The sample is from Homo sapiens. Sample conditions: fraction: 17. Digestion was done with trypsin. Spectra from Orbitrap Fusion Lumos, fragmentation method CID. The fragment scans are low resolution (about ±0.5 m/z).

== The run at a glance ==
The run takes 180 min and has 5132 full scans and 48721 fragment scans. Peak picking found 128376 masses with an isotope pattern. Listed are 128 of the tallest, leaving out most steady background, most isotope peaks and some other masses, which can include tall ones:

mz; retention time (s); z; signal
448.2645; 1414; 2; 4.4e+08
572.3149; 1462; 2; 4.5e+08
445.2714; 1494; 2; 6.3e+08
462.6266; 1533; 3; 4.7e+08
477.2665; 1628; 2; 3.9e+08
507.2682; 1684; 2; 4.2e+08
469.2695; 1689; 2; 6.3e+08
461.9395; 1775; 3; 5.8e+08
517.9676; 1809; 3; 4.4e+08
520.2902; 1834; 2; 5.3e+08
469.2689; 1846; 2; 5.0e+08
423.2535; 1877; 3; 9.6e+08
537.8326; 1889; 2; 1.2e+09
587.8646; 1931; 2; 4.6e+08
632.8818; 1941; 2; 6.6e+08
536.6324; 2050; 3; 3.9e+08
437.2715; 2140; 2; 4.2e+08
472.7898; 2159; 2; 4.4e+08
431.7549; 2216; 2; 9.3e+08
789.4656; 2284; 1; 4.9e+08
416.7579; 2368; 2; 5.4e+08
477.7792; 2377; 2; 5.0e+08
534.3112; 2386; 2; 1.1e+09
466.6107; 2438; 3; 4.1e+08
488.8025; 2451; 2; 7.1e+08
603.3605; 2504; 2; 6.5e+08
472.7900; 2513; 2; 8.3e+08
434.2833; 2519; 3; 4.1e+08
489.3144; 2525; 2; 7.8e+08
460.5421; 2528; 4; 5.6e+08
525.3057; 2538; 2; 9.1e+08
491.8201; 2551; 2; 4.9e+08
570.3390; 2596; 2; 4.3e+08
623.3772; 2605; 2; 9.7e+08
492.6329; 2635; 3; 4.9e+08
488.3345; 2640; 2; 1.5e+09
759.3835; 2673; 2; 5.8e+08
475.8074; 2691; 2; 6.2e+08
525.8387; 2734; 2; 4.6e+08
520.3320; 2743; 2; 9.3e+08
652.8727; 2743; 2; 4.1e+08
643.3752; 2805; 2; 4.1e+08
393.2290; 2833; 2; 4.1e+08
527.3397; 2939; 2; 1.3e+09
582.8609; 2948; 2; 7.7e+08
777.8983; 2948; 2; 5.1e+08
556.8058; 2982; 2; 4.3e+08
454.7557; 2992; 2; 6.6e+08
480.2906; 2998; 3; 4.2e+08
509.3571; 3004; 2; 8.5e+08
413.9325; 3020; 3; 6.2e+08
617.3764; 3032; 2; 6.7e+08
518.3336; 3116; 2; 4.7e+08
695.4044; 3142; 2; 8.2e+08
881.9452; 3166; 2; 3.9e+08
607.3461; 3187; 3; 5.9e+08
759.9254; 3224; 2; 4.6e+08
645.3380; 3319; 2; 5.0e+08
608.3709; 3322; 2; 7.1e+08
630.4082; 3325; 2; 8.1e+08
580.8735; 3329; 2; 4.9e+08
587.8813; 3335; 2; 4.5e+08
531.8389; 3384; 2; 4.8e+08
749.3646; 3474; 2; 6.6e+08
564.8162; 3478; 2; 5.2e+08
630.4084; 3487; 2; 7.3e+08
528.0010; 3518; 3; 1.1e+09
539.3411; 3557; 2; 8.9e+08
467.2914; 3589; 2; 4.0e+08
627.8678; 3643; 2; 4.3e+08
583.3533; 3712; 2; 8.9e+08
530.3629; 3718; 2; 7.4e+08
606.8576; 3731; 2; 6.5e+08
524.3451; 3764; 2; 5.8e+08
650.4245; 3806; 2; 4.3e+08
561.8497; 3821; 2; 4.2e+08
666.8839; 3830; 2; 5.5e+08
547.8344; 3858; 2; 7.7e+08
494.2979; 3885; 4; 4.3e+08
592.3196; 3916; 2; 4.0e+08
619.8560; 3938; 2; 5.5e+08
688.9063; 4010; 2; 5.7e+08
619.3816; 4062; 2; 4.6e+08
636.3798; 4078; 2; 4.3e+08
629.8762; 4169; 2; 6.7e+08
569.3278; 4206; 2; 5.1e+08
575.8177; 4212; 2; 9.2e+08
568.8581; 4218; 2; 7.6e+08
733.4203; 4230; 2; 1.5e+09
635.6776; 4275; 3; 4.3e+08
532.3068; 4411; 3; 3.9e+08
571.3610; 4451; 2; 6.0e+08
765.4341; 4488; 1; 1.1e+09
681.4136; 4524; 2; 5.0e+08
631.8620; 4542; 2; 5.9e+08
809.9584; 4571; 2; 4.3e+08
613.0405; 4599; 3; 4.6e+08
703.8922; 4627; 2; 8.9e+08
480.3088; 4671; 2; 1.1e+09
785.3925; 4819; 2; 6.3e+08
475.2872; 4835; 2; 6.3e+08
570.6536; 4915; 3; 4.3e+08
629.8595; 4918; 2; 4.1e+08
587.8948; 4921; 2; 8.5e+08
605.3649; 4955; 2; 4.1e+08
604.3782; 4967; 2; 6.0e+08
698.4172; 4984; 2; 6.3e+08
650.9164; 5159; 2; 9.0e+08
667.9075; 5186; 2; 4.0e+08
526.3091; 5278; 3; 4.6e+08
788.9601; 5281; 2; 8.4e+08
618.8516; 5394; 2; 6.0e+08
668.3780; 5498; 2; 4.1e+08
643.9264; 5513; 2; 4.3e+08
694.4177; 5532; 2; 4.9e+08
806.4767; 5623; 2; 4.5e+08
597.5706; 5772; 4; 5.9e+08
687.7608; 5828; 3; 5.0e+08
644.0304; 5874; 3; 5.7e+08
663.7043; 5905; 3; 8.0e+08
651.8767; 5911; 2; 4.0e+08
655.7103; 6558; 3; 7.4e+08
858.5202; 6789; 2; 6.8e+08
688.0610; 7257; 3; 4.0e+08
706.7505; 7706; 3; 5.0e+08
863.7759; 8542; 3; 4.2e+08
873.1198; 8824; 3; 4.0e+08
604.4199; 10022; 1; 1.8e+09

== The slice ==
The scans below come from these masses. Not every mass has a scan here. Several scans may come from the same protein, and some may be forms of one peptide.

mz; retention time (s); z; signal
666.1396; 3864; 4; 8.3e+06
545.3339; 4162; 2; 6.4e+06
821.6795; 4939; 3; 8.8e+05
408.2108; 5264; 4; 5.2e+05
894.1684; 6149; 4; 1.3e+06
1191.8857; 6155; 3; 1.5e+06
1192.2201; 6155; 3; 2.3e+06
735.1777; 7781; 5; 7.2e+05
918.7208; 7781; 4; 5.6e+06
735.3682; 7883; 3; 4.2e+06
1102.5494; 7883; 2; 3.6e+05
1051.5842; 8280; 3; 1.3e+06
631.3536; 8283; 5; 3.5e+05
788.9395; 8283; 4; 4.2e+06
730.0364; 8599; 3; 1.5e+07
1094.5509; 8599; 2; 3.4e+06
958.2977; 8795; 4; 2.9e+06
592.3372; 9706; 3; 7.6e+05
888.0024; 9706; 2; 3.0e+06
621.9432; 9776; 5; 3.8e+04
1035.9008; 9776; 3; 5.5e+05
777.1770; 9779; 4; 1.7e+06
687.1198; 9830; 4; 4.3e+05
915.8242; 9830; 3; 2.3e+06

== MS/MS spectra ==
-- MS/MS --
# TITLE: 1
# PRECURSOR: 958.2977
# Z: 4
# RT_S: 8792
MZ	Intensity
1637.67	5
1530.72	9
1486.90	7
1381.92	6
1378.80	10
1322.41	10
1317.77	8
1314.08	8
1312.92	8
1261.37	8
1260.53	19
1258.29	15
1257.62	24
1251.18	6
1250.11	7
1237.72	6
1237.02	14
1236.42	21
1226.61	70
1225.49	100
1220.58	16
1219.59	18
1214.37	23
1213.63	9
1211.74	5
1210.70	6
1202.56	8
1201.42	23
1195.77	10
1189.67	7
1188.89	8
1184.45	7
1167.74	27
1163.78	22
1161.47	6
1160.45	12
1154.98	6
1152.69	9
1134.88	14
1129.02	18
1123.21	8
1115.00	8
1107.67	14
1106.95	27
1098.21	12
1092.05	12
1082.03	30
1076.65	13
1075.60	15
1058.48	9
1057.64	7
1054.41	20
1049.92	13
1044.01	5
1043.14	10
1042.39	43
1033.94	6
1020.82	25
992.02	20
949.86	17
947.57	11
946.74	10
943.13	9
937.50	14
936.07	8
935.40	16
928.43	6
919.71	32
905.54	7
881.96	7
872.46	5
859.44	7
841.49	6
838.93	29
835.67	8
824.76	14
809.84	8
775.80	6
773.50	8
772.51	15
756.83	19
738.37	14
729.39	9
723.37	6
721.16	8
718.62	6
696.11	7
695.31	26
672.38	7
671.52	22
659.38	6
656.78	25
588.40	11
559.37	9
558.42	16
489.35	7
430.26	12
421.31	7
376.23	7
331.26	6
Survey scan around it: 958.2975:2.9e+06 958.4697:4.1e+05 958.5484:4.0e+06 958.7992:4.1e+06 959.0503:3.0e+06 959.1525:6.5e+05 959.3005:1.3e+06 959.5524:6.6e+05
First choice: (+229.16)-TVQLTSSELESTLETLK(+229.16)AENQPIRDVLK(+229.16) (very high)
Protein: Leucine-rich PPR motif-containing protein, mitochondrial (LRPPRC, P42704)
Peak annotations: y14++ (1042.39), b25+++ (1082.03), y15++ (1106.95), y14+++ (695.31), y18++ (1257.62), b4 (671.52), b19++ (1260.53), b3 (558.42), b8 (1075.60), b5 (772.51), y15+++ (738.37), b8 13C (1076.65), b2 (430.26), b17++ (1160.45), y3 (588.40), b7 (946.74), b18++ (1195.77), b8-NH3 (1058.48), y17++ (1213.63), b5 13C (773.50), y10++ (721.16), y19-H2O++ (1312.92), b10 (1317.77), y2 (489.35), b4 13C (672.38), b8-H2O (1057.64), y1 (376.23), b7-H2O (928.43), b1 (331.26)

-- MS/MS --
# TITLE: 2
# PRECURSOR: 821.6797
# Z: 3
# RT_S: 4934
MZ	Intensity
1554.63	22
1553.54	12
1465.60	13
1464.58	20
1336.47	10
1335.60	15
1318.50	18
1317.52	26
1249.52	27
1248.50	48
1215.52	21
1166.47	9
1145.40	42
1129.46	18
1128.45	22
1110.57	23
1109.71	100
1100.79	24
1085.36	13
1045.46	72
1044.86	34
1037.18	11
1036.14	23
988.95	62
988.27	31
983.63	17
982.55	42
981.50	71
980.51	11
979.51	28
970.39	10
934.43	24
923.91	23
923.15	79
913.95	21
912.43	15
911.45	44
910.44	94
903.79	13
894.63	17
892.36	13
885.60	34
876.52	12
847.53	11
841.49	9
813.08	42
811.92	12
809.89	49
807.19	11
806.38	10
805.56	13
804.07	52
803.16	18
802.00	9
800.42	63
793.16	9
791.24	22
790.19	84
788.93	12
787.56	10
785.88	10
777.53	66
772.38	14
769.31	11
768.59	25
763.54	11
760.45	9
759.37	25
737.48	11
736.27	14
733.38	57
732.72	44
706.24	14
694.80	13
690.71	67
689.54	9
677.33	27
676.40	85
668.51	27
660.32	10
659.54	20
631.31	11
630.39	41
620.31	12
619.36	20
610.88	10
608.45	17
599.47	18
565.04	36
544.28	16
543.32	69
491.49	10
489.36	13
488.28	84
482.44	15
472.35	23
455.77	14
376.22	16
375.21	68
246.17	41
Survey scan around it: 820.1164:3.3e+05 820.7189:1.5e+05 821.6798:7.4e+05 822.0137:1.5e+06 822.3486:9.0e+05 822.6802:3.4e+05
First choice: (+229.16)-NQASC(+57.02)GSC(+47.98)YSFASM(+15.99)GMLEAR (high)
Protein: Dipeptidyl peptidase 1 (CTSC, P53634)
Peak annotations: b18++ (1109.71), y8 (910.44), y6 (676.40), y4 (488.28), b15++ (923.15), y9 (981.50), b3 (543.32), y3 (375.21), b12++ (777.53), b9 (1248.50), y8 13C (911.45), y9 13C (982.55), b19++ (1145.40), b4 (630.39), y2 (246.17), y10++ (565.04), b17++ (1044.86), b14-H2O++ (885.60), b16++ (988.27), b16-H2O++ (979.51), y6 13C (677.33), b9 13C (1249.52), b10++ (668.51), b10-H2O (1317.52), b7 (934.43), b17-H2O++ (1036.14), b2 (472.35), y10 (1128.45), b15-H2O++ (913.95), y11 (1215.52), b11-H2O (1464.58), y5 (619.36), b10-H2O 13C (1318.50), y10 13C (1129.46), y11++ (608.45), b14++ (894.63), y3 13C (376.22), b3 13C (544.28), b10 (1335.60), b5-H2O (772.38), y8++ (455.77), y4 13C (489.36), b11-H2O 13C (1465.60), b8 (1085.36), b13-H2O++ (811.92), b12 (1553.54), b6 (847.53), b4 13C (631.31), y9++ (491.49), b10 13C (1336.47)

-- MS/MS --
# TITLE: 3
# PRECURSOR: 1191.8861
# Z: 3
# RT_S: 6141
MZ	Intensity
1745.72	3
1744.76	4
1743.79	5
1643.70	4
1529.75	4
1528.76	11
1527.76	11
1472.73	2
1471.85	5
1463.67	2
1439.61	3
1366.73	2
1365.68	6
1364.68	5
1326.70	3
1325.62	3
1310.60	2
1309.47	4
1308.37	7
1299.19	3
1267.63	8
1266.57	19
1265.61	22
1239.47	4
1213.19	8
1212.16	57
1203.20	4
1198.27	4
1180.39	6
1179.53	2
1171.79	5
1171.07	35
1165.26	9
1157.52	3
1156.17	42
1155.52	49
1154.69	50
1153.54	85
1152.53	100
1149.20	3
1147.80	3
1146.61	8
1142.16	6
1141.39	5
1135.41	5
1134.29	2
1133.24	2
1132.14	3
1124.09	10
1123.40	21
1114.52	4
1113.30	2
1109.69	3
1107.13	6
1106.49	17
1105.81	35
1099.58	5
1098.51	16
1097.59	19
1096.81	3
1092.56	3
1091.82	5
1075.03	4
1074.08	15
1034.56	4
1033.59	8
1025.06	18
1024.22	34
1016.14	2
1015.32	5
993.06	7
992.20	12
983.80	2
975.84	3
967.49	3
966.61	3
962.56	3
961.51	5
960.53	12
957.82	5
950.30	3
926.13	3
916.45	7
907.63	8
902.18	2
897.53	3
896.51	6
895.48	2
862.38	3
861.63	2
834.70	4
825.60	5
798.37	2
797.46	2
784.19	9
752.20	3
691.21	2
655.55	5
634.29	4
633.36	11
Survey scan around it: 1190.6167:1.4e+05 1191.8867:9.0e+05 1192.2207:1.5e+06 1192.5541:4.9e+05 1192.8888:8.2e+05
First choice: (+229.16)-GM(+15.99)QELGVHPDQETYTDYVIPC(+57.02)FDSVNSAR (very high)
Protein: Leucine-rich PPR motif-containing protein, mitochondrial (LRPPRC, P42704)
Peak annotations: y10 (1152.53), y10 13C (1153.54), b17++ (1105.81), b16++ (1024.22), y11 (1265.61), b8 (1097.59), y11 13C (1266.57), b8 13C (1098.51), b7 (960.53), y13 (1527.76), y6 (633.36), y13 13C (1528.76), y19-H2O++ (1124.09), b12++ (784.19), y12 (1364.68), b7 13C (961.51), y15 (1743.79), y15 13C (1744.76), y6 13C (634.29), b15++ (966.61), y8 (895.48)

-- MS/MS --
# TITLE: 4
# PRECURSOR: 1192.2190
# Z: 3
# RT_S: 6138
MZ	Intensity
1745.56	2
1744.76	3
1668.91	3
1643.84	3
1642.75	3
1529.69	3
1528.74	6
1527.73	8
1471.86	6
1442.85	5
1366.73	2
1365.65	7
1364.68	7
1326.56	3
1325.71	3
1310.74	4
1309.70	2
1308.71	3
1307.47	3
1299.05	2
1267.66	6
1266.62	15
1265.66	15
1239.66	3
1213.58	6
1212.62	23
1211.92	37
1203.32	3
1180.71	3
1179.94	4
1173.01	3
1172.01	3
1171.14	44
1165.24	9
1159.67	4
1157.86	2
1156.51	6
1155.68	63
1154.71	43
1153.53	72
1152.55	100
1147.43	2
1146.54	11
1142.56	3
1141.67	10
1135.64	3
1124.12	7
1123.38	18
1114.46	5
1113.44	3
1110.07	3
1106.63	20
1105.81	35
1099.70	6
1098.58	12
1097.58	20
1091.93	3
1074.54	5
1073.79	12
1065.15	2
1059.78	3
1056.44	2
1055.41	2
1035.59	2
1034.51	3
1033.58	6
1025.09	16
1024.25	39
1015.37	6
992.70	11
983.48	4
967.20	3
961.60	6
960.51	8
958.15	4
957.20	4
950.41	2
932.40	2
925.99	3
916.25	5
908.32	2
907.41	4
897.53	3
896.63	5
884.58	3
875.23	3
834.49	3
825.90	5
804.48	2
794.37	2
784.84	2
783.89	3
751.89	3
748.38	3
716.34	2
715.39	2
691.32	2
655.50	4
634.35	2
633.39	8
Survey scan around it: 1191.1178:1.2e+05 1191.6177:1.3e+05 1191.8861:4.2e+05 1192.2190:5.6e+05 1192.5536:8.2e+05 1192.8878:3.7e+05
First choice: (+229.16)-GM(+15.99)QELGVHPDQETYTDYVIPC(+57.02)FDSVNSAR isolated at M+1 (moderate) / (+229.16)-GM(+15.99)QELGVHPDQ(+0.98)ETYTDYVIPC(+57.02)FDSVNSAR (very low)
Either deamidation, or the instrument picked a heavier isotope.
Protein: Leucine-rich PPR motif-containing protein, mitochondrial (LRPPRC, P42704), if the peptide is right
Peak annotations for the leading candidate: y10 (1152.55), y10 13C (1153.53), b16++ (1024.25), b19++ (1211.92), b17++ (1105.81), b8 (1097.58), y11 (1265.66), y11 13C (1266.62), b8 13C (1098.58), b7 (960.51), y6 (633.39), y13 (1527.73), y12 13C (1365.65), y12 (1364.68), y13 13C (1528.74), b7 13C (961.60), y14 (1642.75), y14 13C (1643.84), y7 (748.38), b5 (804.48), y6 13C (634.35), b4 (691.32), y9 (1055.41)

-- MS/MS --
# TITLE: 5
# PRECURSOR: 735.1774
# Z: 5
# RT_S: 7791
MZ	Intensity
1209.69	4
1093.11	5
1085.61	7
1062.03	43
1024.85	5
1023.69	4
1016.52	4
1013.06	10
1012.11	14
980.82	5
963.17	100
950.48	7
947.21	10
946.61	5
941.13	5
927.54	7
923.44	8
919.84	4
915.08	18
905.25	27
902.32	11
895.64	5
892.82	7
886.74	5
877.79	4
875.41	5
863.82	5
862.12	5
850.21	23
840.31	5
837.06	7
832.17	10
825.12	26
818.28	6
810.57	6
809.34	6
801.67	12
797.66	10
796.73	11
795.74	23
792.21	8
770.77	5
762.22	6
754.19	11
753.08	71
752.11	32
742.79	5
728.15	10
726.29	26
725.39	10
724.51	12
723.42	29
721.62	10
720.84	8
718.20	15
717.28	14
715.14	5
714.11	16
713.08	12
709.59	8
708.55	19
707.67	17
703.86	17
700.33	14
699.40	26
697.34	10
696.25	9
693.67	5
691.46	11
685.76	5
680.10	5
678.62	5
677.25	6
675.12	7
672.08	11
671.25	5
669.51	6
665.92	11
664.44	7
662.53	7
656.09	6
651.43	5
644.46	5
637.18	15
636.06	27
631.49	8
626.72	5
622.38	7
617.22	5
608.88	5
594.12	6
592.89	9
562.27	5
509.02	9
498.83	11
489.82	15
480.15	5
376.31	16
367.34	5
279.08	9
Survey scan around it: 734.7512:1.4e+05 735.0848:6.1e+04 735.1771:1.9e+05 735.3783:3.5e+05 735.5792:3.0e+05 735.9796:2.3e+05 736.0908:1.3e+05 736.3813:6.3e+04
First choice: (+229.16)-LPIGDVATQYFADRDMFC(+57.02)AGRVPEEDLK(+229.16) (very high)
Protein: T-complex protein 1 subunit eta (CCT7, Q99832)
Peak annotations: b26+++ (1062.03), y11++ (752.11), y19+++ (850.21), y1 (376.31), b16++ (1012.11), y10++ (672.08), b17++ (1085.61), b15++ (946.61), b7 (895.64)

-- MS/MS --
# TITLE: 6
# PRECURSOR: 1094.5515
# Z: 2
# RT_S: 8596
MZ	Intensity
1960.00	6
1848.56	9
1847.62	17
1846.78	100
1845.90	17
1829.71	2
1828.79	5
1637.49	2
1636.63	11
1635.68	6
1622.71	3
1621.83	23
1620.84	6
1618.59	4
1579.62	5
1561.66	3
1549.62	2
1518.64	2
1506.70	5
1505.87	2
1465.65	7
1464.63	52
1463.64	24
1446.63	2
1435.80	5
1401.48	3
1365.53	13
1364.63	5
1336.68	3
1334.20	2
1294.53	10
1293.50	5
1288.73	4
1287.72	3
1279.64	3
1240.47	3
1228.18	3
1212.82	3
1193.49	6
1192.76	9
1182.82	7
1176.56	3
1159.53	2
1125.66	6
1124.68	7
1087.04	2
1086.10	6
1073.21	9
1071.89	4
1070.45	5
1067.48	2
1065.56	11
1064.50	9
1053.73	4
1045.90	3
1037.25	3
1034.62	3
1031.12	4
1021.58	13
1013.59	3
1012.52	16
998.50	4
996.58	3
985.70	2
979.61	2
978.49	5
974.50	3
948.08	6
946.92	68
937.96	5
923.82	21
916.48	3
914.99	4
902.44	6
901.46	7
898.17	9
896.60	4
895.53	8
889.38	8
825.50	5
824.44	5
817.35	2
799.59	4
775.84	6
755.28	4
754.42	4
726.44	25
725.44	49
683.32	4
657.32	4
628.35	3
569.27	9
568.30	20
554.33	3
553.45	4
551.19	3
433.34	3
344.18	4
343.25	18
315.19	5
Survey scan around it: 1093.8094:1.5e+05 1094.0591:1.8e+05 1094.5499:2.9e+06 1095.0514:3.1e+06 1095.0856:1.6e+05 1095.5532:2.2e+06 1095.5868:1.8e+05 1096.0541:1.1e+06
First choice: (+229.16)-LPIGDVATQYFADRDMF (very high)
Protein: T-complex protein 1 subunit eta (CCT7, Q99832)
Peak annotations: b15++ (946.92), b5 (725.44), b5 13C (726.44), y12 (1463.64), y16++ (923.82), y4 (568.30), b1 (343.25), y16 (1845.90), y8 (1064.50), y4 13C (569.27), b7 (895.53), y7 (901.46), b9 (1124.68), y14 (1635.68), b9 13C (1125.66), b13 (1620.84), b6 (824.44), y10 (1293.50), a1 (315.19), y11 (1364.63), y16-NH3 (1828.79), b3 (553.45), b7 13C (896.60), y5 (683.32), y6 (754.42), b10 (1287.72), b8 (996.58), y4-NH3 (551.19), y13-NH3 (1561.66), y12-NH3 (1446.63), y16-NH3 13C (1829.71), b12 (1505.87)

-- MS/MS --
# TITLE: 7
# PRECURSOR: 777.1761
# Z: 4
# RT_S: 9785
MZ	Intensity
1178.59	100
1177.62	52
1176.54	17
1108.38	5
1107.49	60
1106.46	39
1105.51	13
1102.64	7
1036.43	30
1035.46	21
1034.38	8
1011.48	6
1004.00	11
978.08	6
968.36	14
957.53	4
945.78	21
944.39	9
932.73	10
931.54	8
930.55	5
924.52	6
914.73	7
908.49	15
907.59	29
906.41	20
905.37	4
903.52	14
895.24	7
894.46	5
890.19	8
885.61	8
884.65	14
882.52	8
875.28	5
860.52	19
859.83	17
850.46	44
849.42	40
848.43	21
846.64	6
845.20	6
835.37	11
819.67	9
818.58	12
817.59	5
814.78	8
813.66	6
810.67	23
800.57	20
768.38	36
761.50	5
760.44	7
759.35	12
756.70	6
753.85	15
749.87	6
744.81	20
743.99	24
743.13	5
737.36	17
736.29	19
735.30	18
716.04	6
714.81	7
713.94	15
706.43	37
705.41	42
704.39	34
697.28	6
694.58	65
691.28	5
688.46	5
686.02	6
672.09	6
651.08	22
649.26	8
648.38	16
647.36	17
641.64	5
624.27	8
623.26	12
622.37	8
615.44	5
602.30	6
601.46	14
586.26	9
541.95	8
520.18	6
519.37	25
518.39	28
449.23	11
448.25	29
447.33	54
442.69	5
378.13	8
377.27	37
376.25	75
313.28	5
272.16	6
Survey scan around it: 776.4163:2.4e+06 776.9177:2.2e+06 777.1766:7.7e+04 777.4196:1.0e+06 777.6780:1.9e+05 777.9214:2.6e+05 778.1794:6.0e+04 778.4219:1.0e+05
First choice: (+229.16)-INALTAASEAAC(+47.98)LIVSVDETIK(+229.16)NPR (very low)
Protein: T-complex protein 1 subunit eta (CCT7, Q99832), if the peptide is right
Peak annotations: y10++ (694.58), y11++ (743.99), b14++ (810.67), y9++ (651.08), y12++ (800.57), b15++ (859.83), b13++ (753.85), y8++ (601.46), b7 (884.65), b16++ (903.52), y15++ (968.36), y16++ (1004.00), y14++ (932.73), b7 13C (885.61), b6 (813.66), y2 (272.16), y6 (957.53)

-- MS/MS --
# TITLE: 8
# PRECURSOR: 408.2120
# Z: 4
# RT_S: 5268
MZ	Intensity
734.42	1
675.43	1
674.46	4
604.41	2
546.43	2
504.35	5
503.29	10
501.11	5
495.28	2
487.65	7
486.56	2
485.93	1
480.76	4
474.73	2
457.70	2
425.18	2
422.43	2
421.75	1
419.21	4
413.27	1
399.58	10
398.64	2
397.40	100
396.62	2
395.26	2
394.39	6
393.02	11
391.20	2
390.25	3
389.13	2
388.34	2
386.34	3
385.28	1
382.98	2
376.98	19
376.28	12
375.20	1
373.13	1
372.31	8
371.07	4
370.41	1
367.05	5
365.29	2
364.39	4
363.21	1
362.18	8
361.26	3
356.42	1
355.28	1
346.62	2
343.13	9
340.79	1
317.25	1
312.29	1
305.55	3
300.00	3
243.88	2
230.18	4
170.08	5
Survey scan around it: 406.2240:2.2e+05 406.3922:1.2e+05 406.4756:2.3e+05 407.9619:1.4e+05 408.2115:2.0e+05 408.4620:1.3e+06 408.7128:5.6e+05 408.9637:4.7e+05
First choice: unknown

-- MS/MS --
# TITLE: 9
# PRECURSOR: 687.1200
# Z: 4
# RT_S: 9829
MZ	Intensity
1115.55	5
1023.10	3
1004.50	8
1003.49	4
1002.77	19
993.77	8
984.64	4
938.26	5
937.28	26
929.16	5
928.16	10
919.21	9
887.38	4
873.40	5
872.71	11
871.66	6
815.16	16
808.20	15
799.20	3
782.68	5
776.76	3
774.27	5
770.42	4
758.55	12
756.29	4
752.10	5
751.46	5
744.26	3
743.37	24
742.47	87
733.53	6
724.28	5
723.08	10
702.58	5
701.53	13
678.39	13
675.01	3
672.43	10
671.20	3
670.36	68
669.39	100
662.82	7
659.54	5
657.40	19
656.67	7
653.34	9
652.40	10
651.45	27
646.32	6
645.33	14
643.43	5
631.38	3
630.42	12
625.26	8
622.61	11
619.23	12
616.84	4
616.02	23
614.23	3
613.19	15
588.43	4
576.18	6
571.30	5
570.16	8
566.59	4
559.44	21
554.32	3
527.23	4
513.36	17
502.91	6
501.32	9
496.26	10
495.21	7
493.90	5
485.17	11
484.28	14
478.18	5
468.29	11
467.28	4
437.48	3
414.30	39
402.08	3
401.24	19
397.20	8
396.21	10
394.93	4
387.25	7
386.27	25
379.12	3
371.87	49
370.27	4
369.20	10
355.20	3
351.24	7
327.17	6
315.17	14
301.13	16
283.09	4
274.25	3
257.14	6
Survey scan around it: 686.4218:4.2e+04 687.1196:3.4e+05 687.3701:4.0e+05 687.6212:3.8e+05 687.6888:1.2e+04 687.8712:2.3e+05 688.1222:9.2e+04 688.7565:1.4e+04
First choice: (+229.16)-LSTVASTDILATVLEEMPPFPER (very high)
Protein: AP-2 complex subunit alpha-2 (AP2A2, O94973)
Peak annotations: y6 (742.47), y6++ (371.87), b11++ (651.45), b16++ (937.28), y6 13C (743.37), y3 (401.24), b17++ (1002.77), b3-H2O (513.36), y14++ (815.16), b14++ (808.20), y5 (645.33), b5 (701.53), b4 (630.42), y13++ (758.55), b15++ (872.71), b16-H2O++ (928.16), y11++ (672.43), y12++ (723.08), b8 (1004.50), y5 13C (646.32), b5 13C (702.58), y7 (873.40), b13++ (751.46), b4 13C (631.38), y18++ (1023.10), y3 13C (402.08)

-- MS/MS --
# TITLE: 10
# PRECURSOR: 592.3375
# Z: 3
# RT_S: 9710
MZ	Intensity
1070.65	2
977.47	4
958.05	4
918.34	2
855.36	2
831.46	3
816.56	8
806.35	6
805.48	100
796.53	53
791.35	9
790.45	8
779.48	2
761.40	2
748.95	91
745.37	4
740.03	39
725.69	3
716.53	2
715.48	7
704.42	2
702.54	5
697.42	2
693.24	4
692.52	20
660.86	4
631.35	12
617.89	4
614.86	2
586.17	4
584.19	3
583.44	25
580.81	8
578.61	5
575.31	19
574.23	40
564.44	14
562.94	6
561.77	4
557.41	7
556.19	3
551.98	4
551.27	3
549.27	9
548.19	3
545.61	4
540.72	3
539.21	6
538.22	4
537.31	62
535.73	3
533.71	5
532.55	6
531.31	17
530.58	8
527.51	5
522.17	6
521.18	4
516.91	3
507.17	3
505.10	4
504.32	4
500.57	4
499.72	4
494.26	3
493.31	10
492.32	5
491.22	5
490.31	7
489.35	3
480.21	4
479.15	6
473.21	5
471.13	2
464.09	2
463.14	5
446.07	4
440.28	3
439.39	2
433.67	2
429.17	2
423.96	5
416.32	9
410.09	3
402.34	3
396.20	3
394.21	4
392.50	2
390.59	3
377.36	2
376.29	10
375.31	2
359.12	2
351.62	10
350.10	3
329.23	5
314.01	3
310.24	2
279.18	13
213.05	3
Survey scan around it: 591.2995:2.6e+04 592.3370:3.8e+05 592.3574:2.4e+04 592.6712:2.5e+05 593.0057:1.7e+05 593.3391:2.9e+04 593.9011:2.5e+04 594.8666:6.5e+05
First choice: (+229.16)-C(+57.02)GAIAEQTPILLLF (high)
Protein: Leucine-rich PPR motif-containing protein, mitochondrial (LRPPRC, P42704)
Peak annotations: b13++ (805.48), b12++ (748.95), b13-H2O++ (796.53), b12-H2O++ (740.03), b11++ (692.52), y2 (279.18), b4 (631.35), b5++ (351.62), b6++ (416.32), b8++ (530.58), y7 (816.56), a3 (490.31), y6 (715.48), b5 (702.54), b6 (831.46), y6 13C (716.53)

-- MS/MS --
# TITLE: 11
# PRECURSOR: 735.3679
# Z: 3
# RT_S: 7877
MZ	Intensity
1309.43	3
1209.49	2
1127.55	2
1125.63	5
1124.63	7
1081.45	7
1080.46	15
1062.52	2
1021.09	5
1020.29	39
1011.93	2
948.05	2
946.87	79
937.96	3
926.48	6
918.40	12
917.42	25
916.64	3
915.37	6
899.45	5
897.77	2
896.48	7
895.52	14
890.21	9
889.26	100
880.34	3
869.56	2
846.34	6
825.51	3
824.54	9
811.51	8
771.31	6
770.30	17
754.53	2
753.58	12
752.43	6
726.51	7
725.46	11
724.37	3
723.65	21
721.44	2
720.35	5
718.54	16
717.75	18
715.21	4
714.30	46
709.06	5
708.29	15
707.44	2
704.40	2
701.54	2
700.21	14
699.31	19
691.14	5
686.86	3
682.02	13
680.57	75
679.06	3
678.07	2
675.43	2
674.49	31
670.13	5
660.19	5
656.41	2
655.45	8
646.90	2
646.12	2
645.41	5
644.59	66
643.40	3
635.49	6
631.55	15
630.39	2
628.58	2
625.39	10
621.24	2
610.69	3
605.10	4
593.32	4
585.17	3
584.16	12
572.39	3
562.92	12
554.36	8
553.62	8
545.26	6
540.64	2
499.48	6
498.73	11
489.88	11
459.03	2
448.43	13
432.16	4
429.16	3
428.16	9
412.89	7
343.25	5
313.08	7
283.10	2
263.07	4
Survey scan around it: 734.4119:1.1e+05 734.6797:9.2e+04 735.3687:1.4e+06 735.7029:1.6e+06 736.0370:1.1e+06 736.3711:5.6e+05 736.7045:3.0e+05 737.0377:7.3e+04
Against scan 6, the neutral mass is about 15.99 Da heavier. The peaks in common include scan 6's b1, b5, b6, b7, b9 and b15++. Shifted by that mass: that scan's y4 to 584.16, y5 to 699.31, y6 to 770.30, y7 to 917.42, y8 to 1080.46.
First choice: (+229.16)-LPIGDVATQYFADRDM(+15.99)F (very high)
Protein: T-complex protein 1 subunit eta (CCT7, Q99832)
Peak annotations: b14++ (889.26), b15++ (946.87), b10++ (644.59), b16++ (1020.29), y7 (917.42), y5 (699.31), b11++ (717.75), y6 (770.30), y8 (1080.46), b7 (895.52), y11-H2O++ (682.02), b7++ (448.43), b12++ (753.58), y7 13C (918.40), b9++ (562.92), y4 (584.16), b5 (725.46), b8++ (498.73), b8-H2O++ (489.88), y3 (428.16), b6 (824.54), y10++ (655.45), y2 (313.08), b5 13C (726.51), b7 13C (896.48), b9 (1124.63), y8 13C (1081.45), y6 13C (771.31), b1 (343.25), y7-H2O (899.45), b9 13C (1125.63), y4 13C (585.17), y3 13C (429.16), b6 13C (825.51)

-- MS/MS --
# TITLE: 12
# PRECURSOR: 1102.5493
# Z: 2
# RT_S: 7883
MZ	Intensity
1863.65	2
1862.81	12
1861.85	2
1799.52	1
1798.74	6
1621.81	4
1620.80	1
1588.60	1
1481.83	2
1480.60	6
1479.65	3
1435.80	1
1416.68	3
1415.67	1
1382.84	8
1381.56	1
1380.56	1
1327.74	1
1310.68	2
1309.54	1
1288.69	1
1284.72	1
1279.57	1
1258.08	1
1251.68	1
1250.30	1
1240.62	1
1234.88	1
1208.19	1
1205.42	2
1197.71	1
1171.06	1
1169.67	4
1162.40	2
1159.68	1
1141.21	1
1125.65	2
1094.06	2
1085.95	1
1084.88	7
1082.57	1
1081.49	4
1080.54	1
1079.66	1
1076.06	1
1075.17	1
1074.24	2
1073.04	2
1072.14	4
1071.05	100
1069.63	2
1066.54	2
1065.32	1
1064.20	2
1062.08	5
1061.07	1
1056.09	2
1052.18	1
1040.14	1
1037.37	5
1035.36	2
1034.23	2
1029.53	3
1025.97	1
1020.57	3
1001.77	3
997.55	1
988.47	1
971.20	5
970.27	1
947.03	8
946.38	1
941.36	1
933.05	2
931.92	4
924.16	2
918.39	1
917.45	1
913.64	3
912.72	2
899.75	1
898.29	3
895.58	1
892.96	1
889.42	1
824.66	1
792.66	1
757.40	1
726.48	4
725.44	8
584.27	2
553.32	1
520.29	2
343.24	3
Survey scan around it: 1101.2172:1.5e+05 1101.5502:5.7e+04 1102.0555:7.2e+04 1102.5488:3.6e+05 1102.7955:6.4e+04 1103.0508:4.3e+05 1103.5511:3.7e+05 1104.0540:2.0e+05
Compared with scan 6, this peptide measures about 16.00 Da heavier. Recurring here: that scan's b1 and b5. Moved by the same mass: scan 6's y12 to 1479.65.
First choice: (+229.16)-LPIGDVATQYFADRDM(+15.99)F (high)
Protein: T-complex protein 1 subunit eta (CCT7, Q99832)
Peak annotations: b5 (725.44), b5 13C (726.48), b1 (343.24), b11-H2O (1416.68), y12 (1479.65)

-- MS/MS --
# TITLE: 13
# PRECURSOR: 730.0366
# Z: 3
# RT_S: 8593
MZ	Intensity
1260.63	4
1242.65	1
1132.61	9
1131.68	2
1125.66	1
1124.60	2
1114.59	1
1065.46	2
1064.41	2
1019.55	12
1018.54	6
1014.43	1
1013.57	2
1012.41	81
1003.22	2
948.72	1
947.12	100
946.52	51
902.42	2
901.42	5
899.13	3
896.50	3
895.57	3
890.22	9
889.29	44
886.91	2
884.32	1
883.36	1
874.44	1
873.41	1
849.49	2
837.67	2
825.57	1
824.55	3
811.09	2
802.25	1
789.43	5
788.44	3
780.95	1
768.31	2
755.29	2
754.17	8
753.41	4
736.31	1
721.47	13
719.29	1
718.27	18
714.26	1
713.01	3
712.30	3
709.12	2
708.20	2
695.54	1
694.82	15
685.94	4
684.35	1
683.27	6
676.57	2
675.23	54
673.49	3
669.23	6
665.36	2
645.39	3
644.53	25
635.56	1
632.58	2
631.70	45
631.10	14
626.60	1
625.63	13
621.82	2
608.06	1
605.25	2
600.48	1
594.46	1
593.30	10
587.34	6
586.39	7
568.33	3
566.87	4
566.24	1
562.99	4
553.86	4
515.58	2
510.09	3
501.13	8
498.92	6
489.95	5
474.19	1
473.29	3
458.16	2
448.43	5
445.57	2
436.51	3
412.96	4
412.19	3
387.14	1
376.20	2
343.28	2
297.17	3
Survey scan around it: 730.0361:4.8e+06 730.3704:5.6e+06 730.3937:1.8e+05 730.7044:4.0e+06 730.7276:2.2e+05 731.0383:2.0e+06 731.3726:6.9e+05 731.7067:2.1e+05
Same neutral mass as scan 6, at another charge and at about the same time. The peaks in common include scan 6's b6, b7, b15++, y4, y5, y6, y7 and y8.
First choice: (+229.16)-LPIGDVATQYFADRDMF (very high)
Protein: T-complex protein 1 subunit eta (CCT7, Q99832)
Peak annotations: b16++ (1012.41), b15++ (946.52), b14++ (889.29), b10++ (644.53), b11++ (718.27), y6 (754.17), b8++ (498.92), y5 (683.27), y7 (901.42), b9++ (562.99), b12++ (753.41), y3 (412.19), b7 (895.57), y4 (568.33), y2 (297.17), b6 (824.55), y8 (1064.41), y7 13C (902.42), y5-H2O (665.36), b1 (343.28), y8 13C (1065.46), y6 13C (755.29), y5 13C (684.35), b6 13C (825.57)

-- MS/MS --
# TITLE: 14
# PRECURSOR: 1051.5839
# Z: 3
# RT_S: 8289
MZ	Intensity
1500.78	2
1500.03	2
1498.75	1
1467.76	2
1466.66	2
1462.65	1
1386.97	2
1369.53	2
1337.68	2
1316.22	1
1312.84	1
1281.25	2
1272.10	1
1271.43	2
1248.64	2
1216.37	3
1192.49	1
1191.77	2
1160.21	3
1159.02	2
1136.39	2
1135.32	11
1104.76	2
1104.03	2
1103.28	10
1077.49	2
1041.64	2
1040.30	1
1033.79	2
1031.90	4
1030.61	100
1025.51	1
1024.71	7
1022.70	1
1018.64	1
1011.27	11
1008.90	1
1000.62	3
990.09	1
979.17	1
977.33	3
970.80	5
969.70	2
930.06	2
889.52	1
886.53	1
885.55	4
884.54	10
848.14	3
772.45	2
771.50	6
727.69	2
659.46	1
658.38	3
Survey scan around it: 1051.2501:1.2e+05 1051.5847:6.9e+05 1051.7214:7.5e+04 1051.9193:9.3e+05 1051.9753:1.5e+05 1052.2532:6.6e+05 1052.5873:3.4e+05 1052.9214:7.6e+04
First choice: (+229.16)-SVLELIPELNEK(+229.16)EEAYNSLM(+15.99)K(+229.16) (very high)
Protein: Leucine-rich PPR motif-containing protein, mitochondrial (LRPPRC, P42704)
Peak annotations: y15++ (1135.32), b6 (884.54), b5 (771.50), b6 13C (885.55), b4 (658.38), b13++ (977.33), y6 (1000.62), b14++ (1041.64), y16++ (1191.77), b5 13C (772.45), y17++ (1248.64), b4 13C (659.46)

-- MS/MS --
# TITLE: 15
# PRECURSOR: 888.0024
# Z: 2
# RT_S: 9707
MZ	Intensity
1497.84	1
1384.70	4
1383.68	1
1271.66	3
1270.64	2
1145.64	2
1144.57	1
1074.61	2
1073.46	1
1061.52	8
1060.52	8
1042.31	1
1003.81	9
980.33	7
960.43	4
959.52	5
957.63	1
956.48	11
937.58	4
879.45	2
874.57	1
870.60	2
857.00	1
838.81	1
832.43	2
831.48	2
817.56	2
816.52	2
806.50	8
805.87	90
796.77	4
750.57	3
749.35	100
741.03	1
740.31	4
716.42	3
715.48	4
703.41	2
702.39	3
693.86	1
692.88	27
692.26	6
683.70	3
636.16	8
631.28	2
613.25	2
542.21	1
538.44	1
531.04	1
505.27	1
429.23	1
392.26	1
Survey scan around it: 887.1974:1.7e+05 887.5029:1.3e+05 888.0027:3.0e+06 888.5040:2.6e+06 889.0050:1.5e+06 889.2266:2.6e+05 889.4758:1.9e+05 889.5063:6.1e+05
Same neutral mass as scan 10, in a different charge state and at about the same time. Shared peaks include that scan's b4, b5, b6 and y6.
First choice: (+229.16)-C(+57.02)GAIAEQTPILLLF (high)
Protein: Leucine-rich PPR motif-containing protein, mitochondrial (LRPPRC, P42704)
Peak annotations: b8 (1060.52), b7 (959.52), y6 (715.48), b5 (702.39), b6 (831.48), b4 (631.28), b10 (1270.64), b5 13C (703.41), y3 (392.26)

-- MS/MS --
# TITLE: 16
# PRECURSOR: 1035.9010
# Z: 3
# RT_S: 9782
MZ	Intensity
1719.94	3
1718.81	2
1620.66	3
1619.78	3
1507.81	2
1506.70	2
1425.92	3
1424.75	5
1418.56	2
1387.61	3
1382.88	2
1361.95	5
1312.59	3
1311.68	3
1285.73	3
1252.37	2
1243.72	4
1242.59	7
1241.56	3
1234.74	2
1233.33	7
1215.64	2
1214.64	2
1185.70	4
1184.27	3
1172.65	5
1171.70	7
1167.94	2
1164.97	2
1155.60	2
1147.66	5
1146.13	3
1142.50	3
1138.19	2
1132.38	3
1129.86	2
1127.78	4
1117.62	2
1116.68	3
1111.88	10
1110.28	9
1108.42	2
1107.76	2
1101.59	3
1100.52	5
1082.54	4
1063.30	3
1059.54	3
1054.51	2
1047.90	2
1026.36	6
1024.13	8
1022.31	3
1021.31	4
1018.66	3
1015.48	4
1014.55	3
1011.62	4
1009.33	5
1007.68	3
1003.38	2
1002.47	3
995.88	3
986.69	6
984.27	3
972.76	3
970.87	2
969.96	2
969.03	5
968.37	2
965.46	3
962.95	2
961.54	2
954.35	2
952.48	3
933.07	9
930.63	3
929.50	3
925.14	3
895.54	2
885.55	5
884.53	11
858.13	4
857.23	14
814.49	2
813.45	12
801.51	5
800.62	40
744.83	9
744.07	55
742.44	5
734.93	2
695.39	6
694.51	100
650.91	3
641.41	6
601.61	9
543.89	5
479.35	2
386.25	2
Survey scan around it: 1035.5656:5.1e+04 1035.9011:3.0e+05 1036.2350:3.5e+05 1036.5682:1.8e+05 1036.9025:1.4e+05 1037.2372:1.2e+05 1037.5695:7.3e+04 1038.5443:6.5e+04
First choice: (+229.16)-INALTAASEAAC(+47.98)LIVSVDETIK(+229.16)NPR (high)
Protein: T-complex protein 1 subunit eta (CCT7, Q99832)
Peak annotations: y10++ (694.51), y11++ (744.07), y12++ (800.62), y13++ (857.23), b6 (813.45), b7 (884.53), y18++ (1111.88), y8++ (601.61), b10 (1171.70), b11 (1242.59), b4 (641.41), b9 (1100.52), b7 13C (885.55), b10 13C (1172.65), b5 (742.44), b11 13C (1243.72), b9-H2O (1082.54), b14 (1619.78), b14 13C (1620.66), b9 13C (1101.59), b15 (1718.81), y3 (386.25), b6 13C (814.49), b13 13C (1507.81), b13 (1506.70)

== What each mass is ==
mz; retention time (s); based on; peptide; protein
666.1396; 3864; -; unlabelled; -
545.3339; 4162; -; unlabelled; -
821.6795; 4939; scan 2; (+229.16)-NQASC(+57.02)GSC(+47.98)YSFASM(+15.99)GMLEAR; CTSC
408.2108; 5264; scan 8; unlabelled; -
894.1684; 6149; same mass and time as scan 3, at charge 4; (+229.16)-GM(+15.99)QELGVHPDQETYTDYVIPC(+57.02)FDSVNSAR; LRPPRC
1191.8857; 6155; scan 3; (+229.16)-GM(+15.99)QELGVHPDQETYTDYVIPC(+57.02)FDSVNSAR; LRPPRC
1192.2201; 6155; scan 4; (+229.16)-GM(+15.99)QELGVHPDQETYTDYVIPC(+57.02)FDSVNSAR isolated at M+1 (uncertain); LRPPRC, if the peptide is right
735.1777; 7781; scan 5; (+229.16)-LPIGDVATQYFADRDMFC(+57.02)AGRVPEEDLK(+229.16); CCT7
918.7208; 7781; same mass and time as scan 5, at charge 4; (+229.16)-LPIGDVATQYFADRDMFC(+57.02)AGRVPEEDLK(+229.16); CCT7
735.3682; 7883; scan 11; (+229.16)-LPIGDVATQYFADRDM(+15.99)F; CCT7
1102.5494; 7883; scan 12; (+229.16)-LPIGDVATQYFADRDM(+15.99)F; CCT7
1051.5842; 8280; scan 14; (+229.16)-SVLELIPELNEK(+229.16)EEAYNSLM(+15.99)K(+229.16); LRPPRC
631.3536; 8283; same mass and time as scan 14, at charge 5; (+229.16)-SVLELIPELNEK(+229.16)EEAYNSLM(+15.99)K(+229.16); LRPPRC
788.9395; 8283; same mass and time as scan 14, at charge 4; (+229.16)-SVLELIPELNEK(+229.16)EEAYNSLM(+15.99)K(+229.16); LRPPRC
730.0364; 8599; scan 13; (+229.16)-LPIGDVATQYFADRDMF; CCT7
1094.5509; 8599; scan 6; (+229.16)-LPIGDVATQYFADRDMF; CCT7
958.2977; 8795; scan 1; (+229.16)-TVQLTSSELESTLETLK(+229.16)AENQPIRDVLK(+229.16); LRPPRC
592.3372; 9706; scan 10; (+229.16)-C(+57.02)GAIAEQTPILLLF; LRPPRC
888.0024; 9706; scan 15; (+229.16)-C(+57.02)GAIAEQTPILLLF; LRPPRC
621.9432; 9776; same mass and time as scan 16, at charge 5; (+229.16)-INALTAASEAAC(+47.98)LIVSVDETIK(+229.16)NPR; CCT7
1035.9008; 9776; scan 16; (+229.16)-INALTAASEAAC(+47.98)LIVSVDETIK(+229.16)NPR; CCT7
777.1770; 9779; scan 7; (+229.16)-INALTAASEAAC(+47.98)LIVSVDETIK(+229.16)NPR (only a guess); CCT7, if the peptide is right
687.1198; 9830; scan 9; (+229.16)-LSTVASTDILATVLEEMPPFPER; AP2A2
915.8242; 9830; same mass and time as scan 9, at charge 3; (+229.16)-LSTVASTDILATVLEEMPPFPER; AP2A2

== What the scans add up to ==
- Scans 1, 3, 10, 14 and 15: 4 peptides of Leucine-rich PPR motif-containing protein, mitochondrial (LRPPRC, P42704). These scans cover residues 464-492, 656-683, 1277-1290 and 1306-1326 of its 1394 residues. Scan 4 may belong here too.
- Scans 5, 6, 11, 12, 13 and 16: 3 peptides of T-complex protein 1 subunit eta (CCT7, Q99832). These scans cover residues 293-320 and 500-524 of its 543 residues. Scan 7 may belong here too.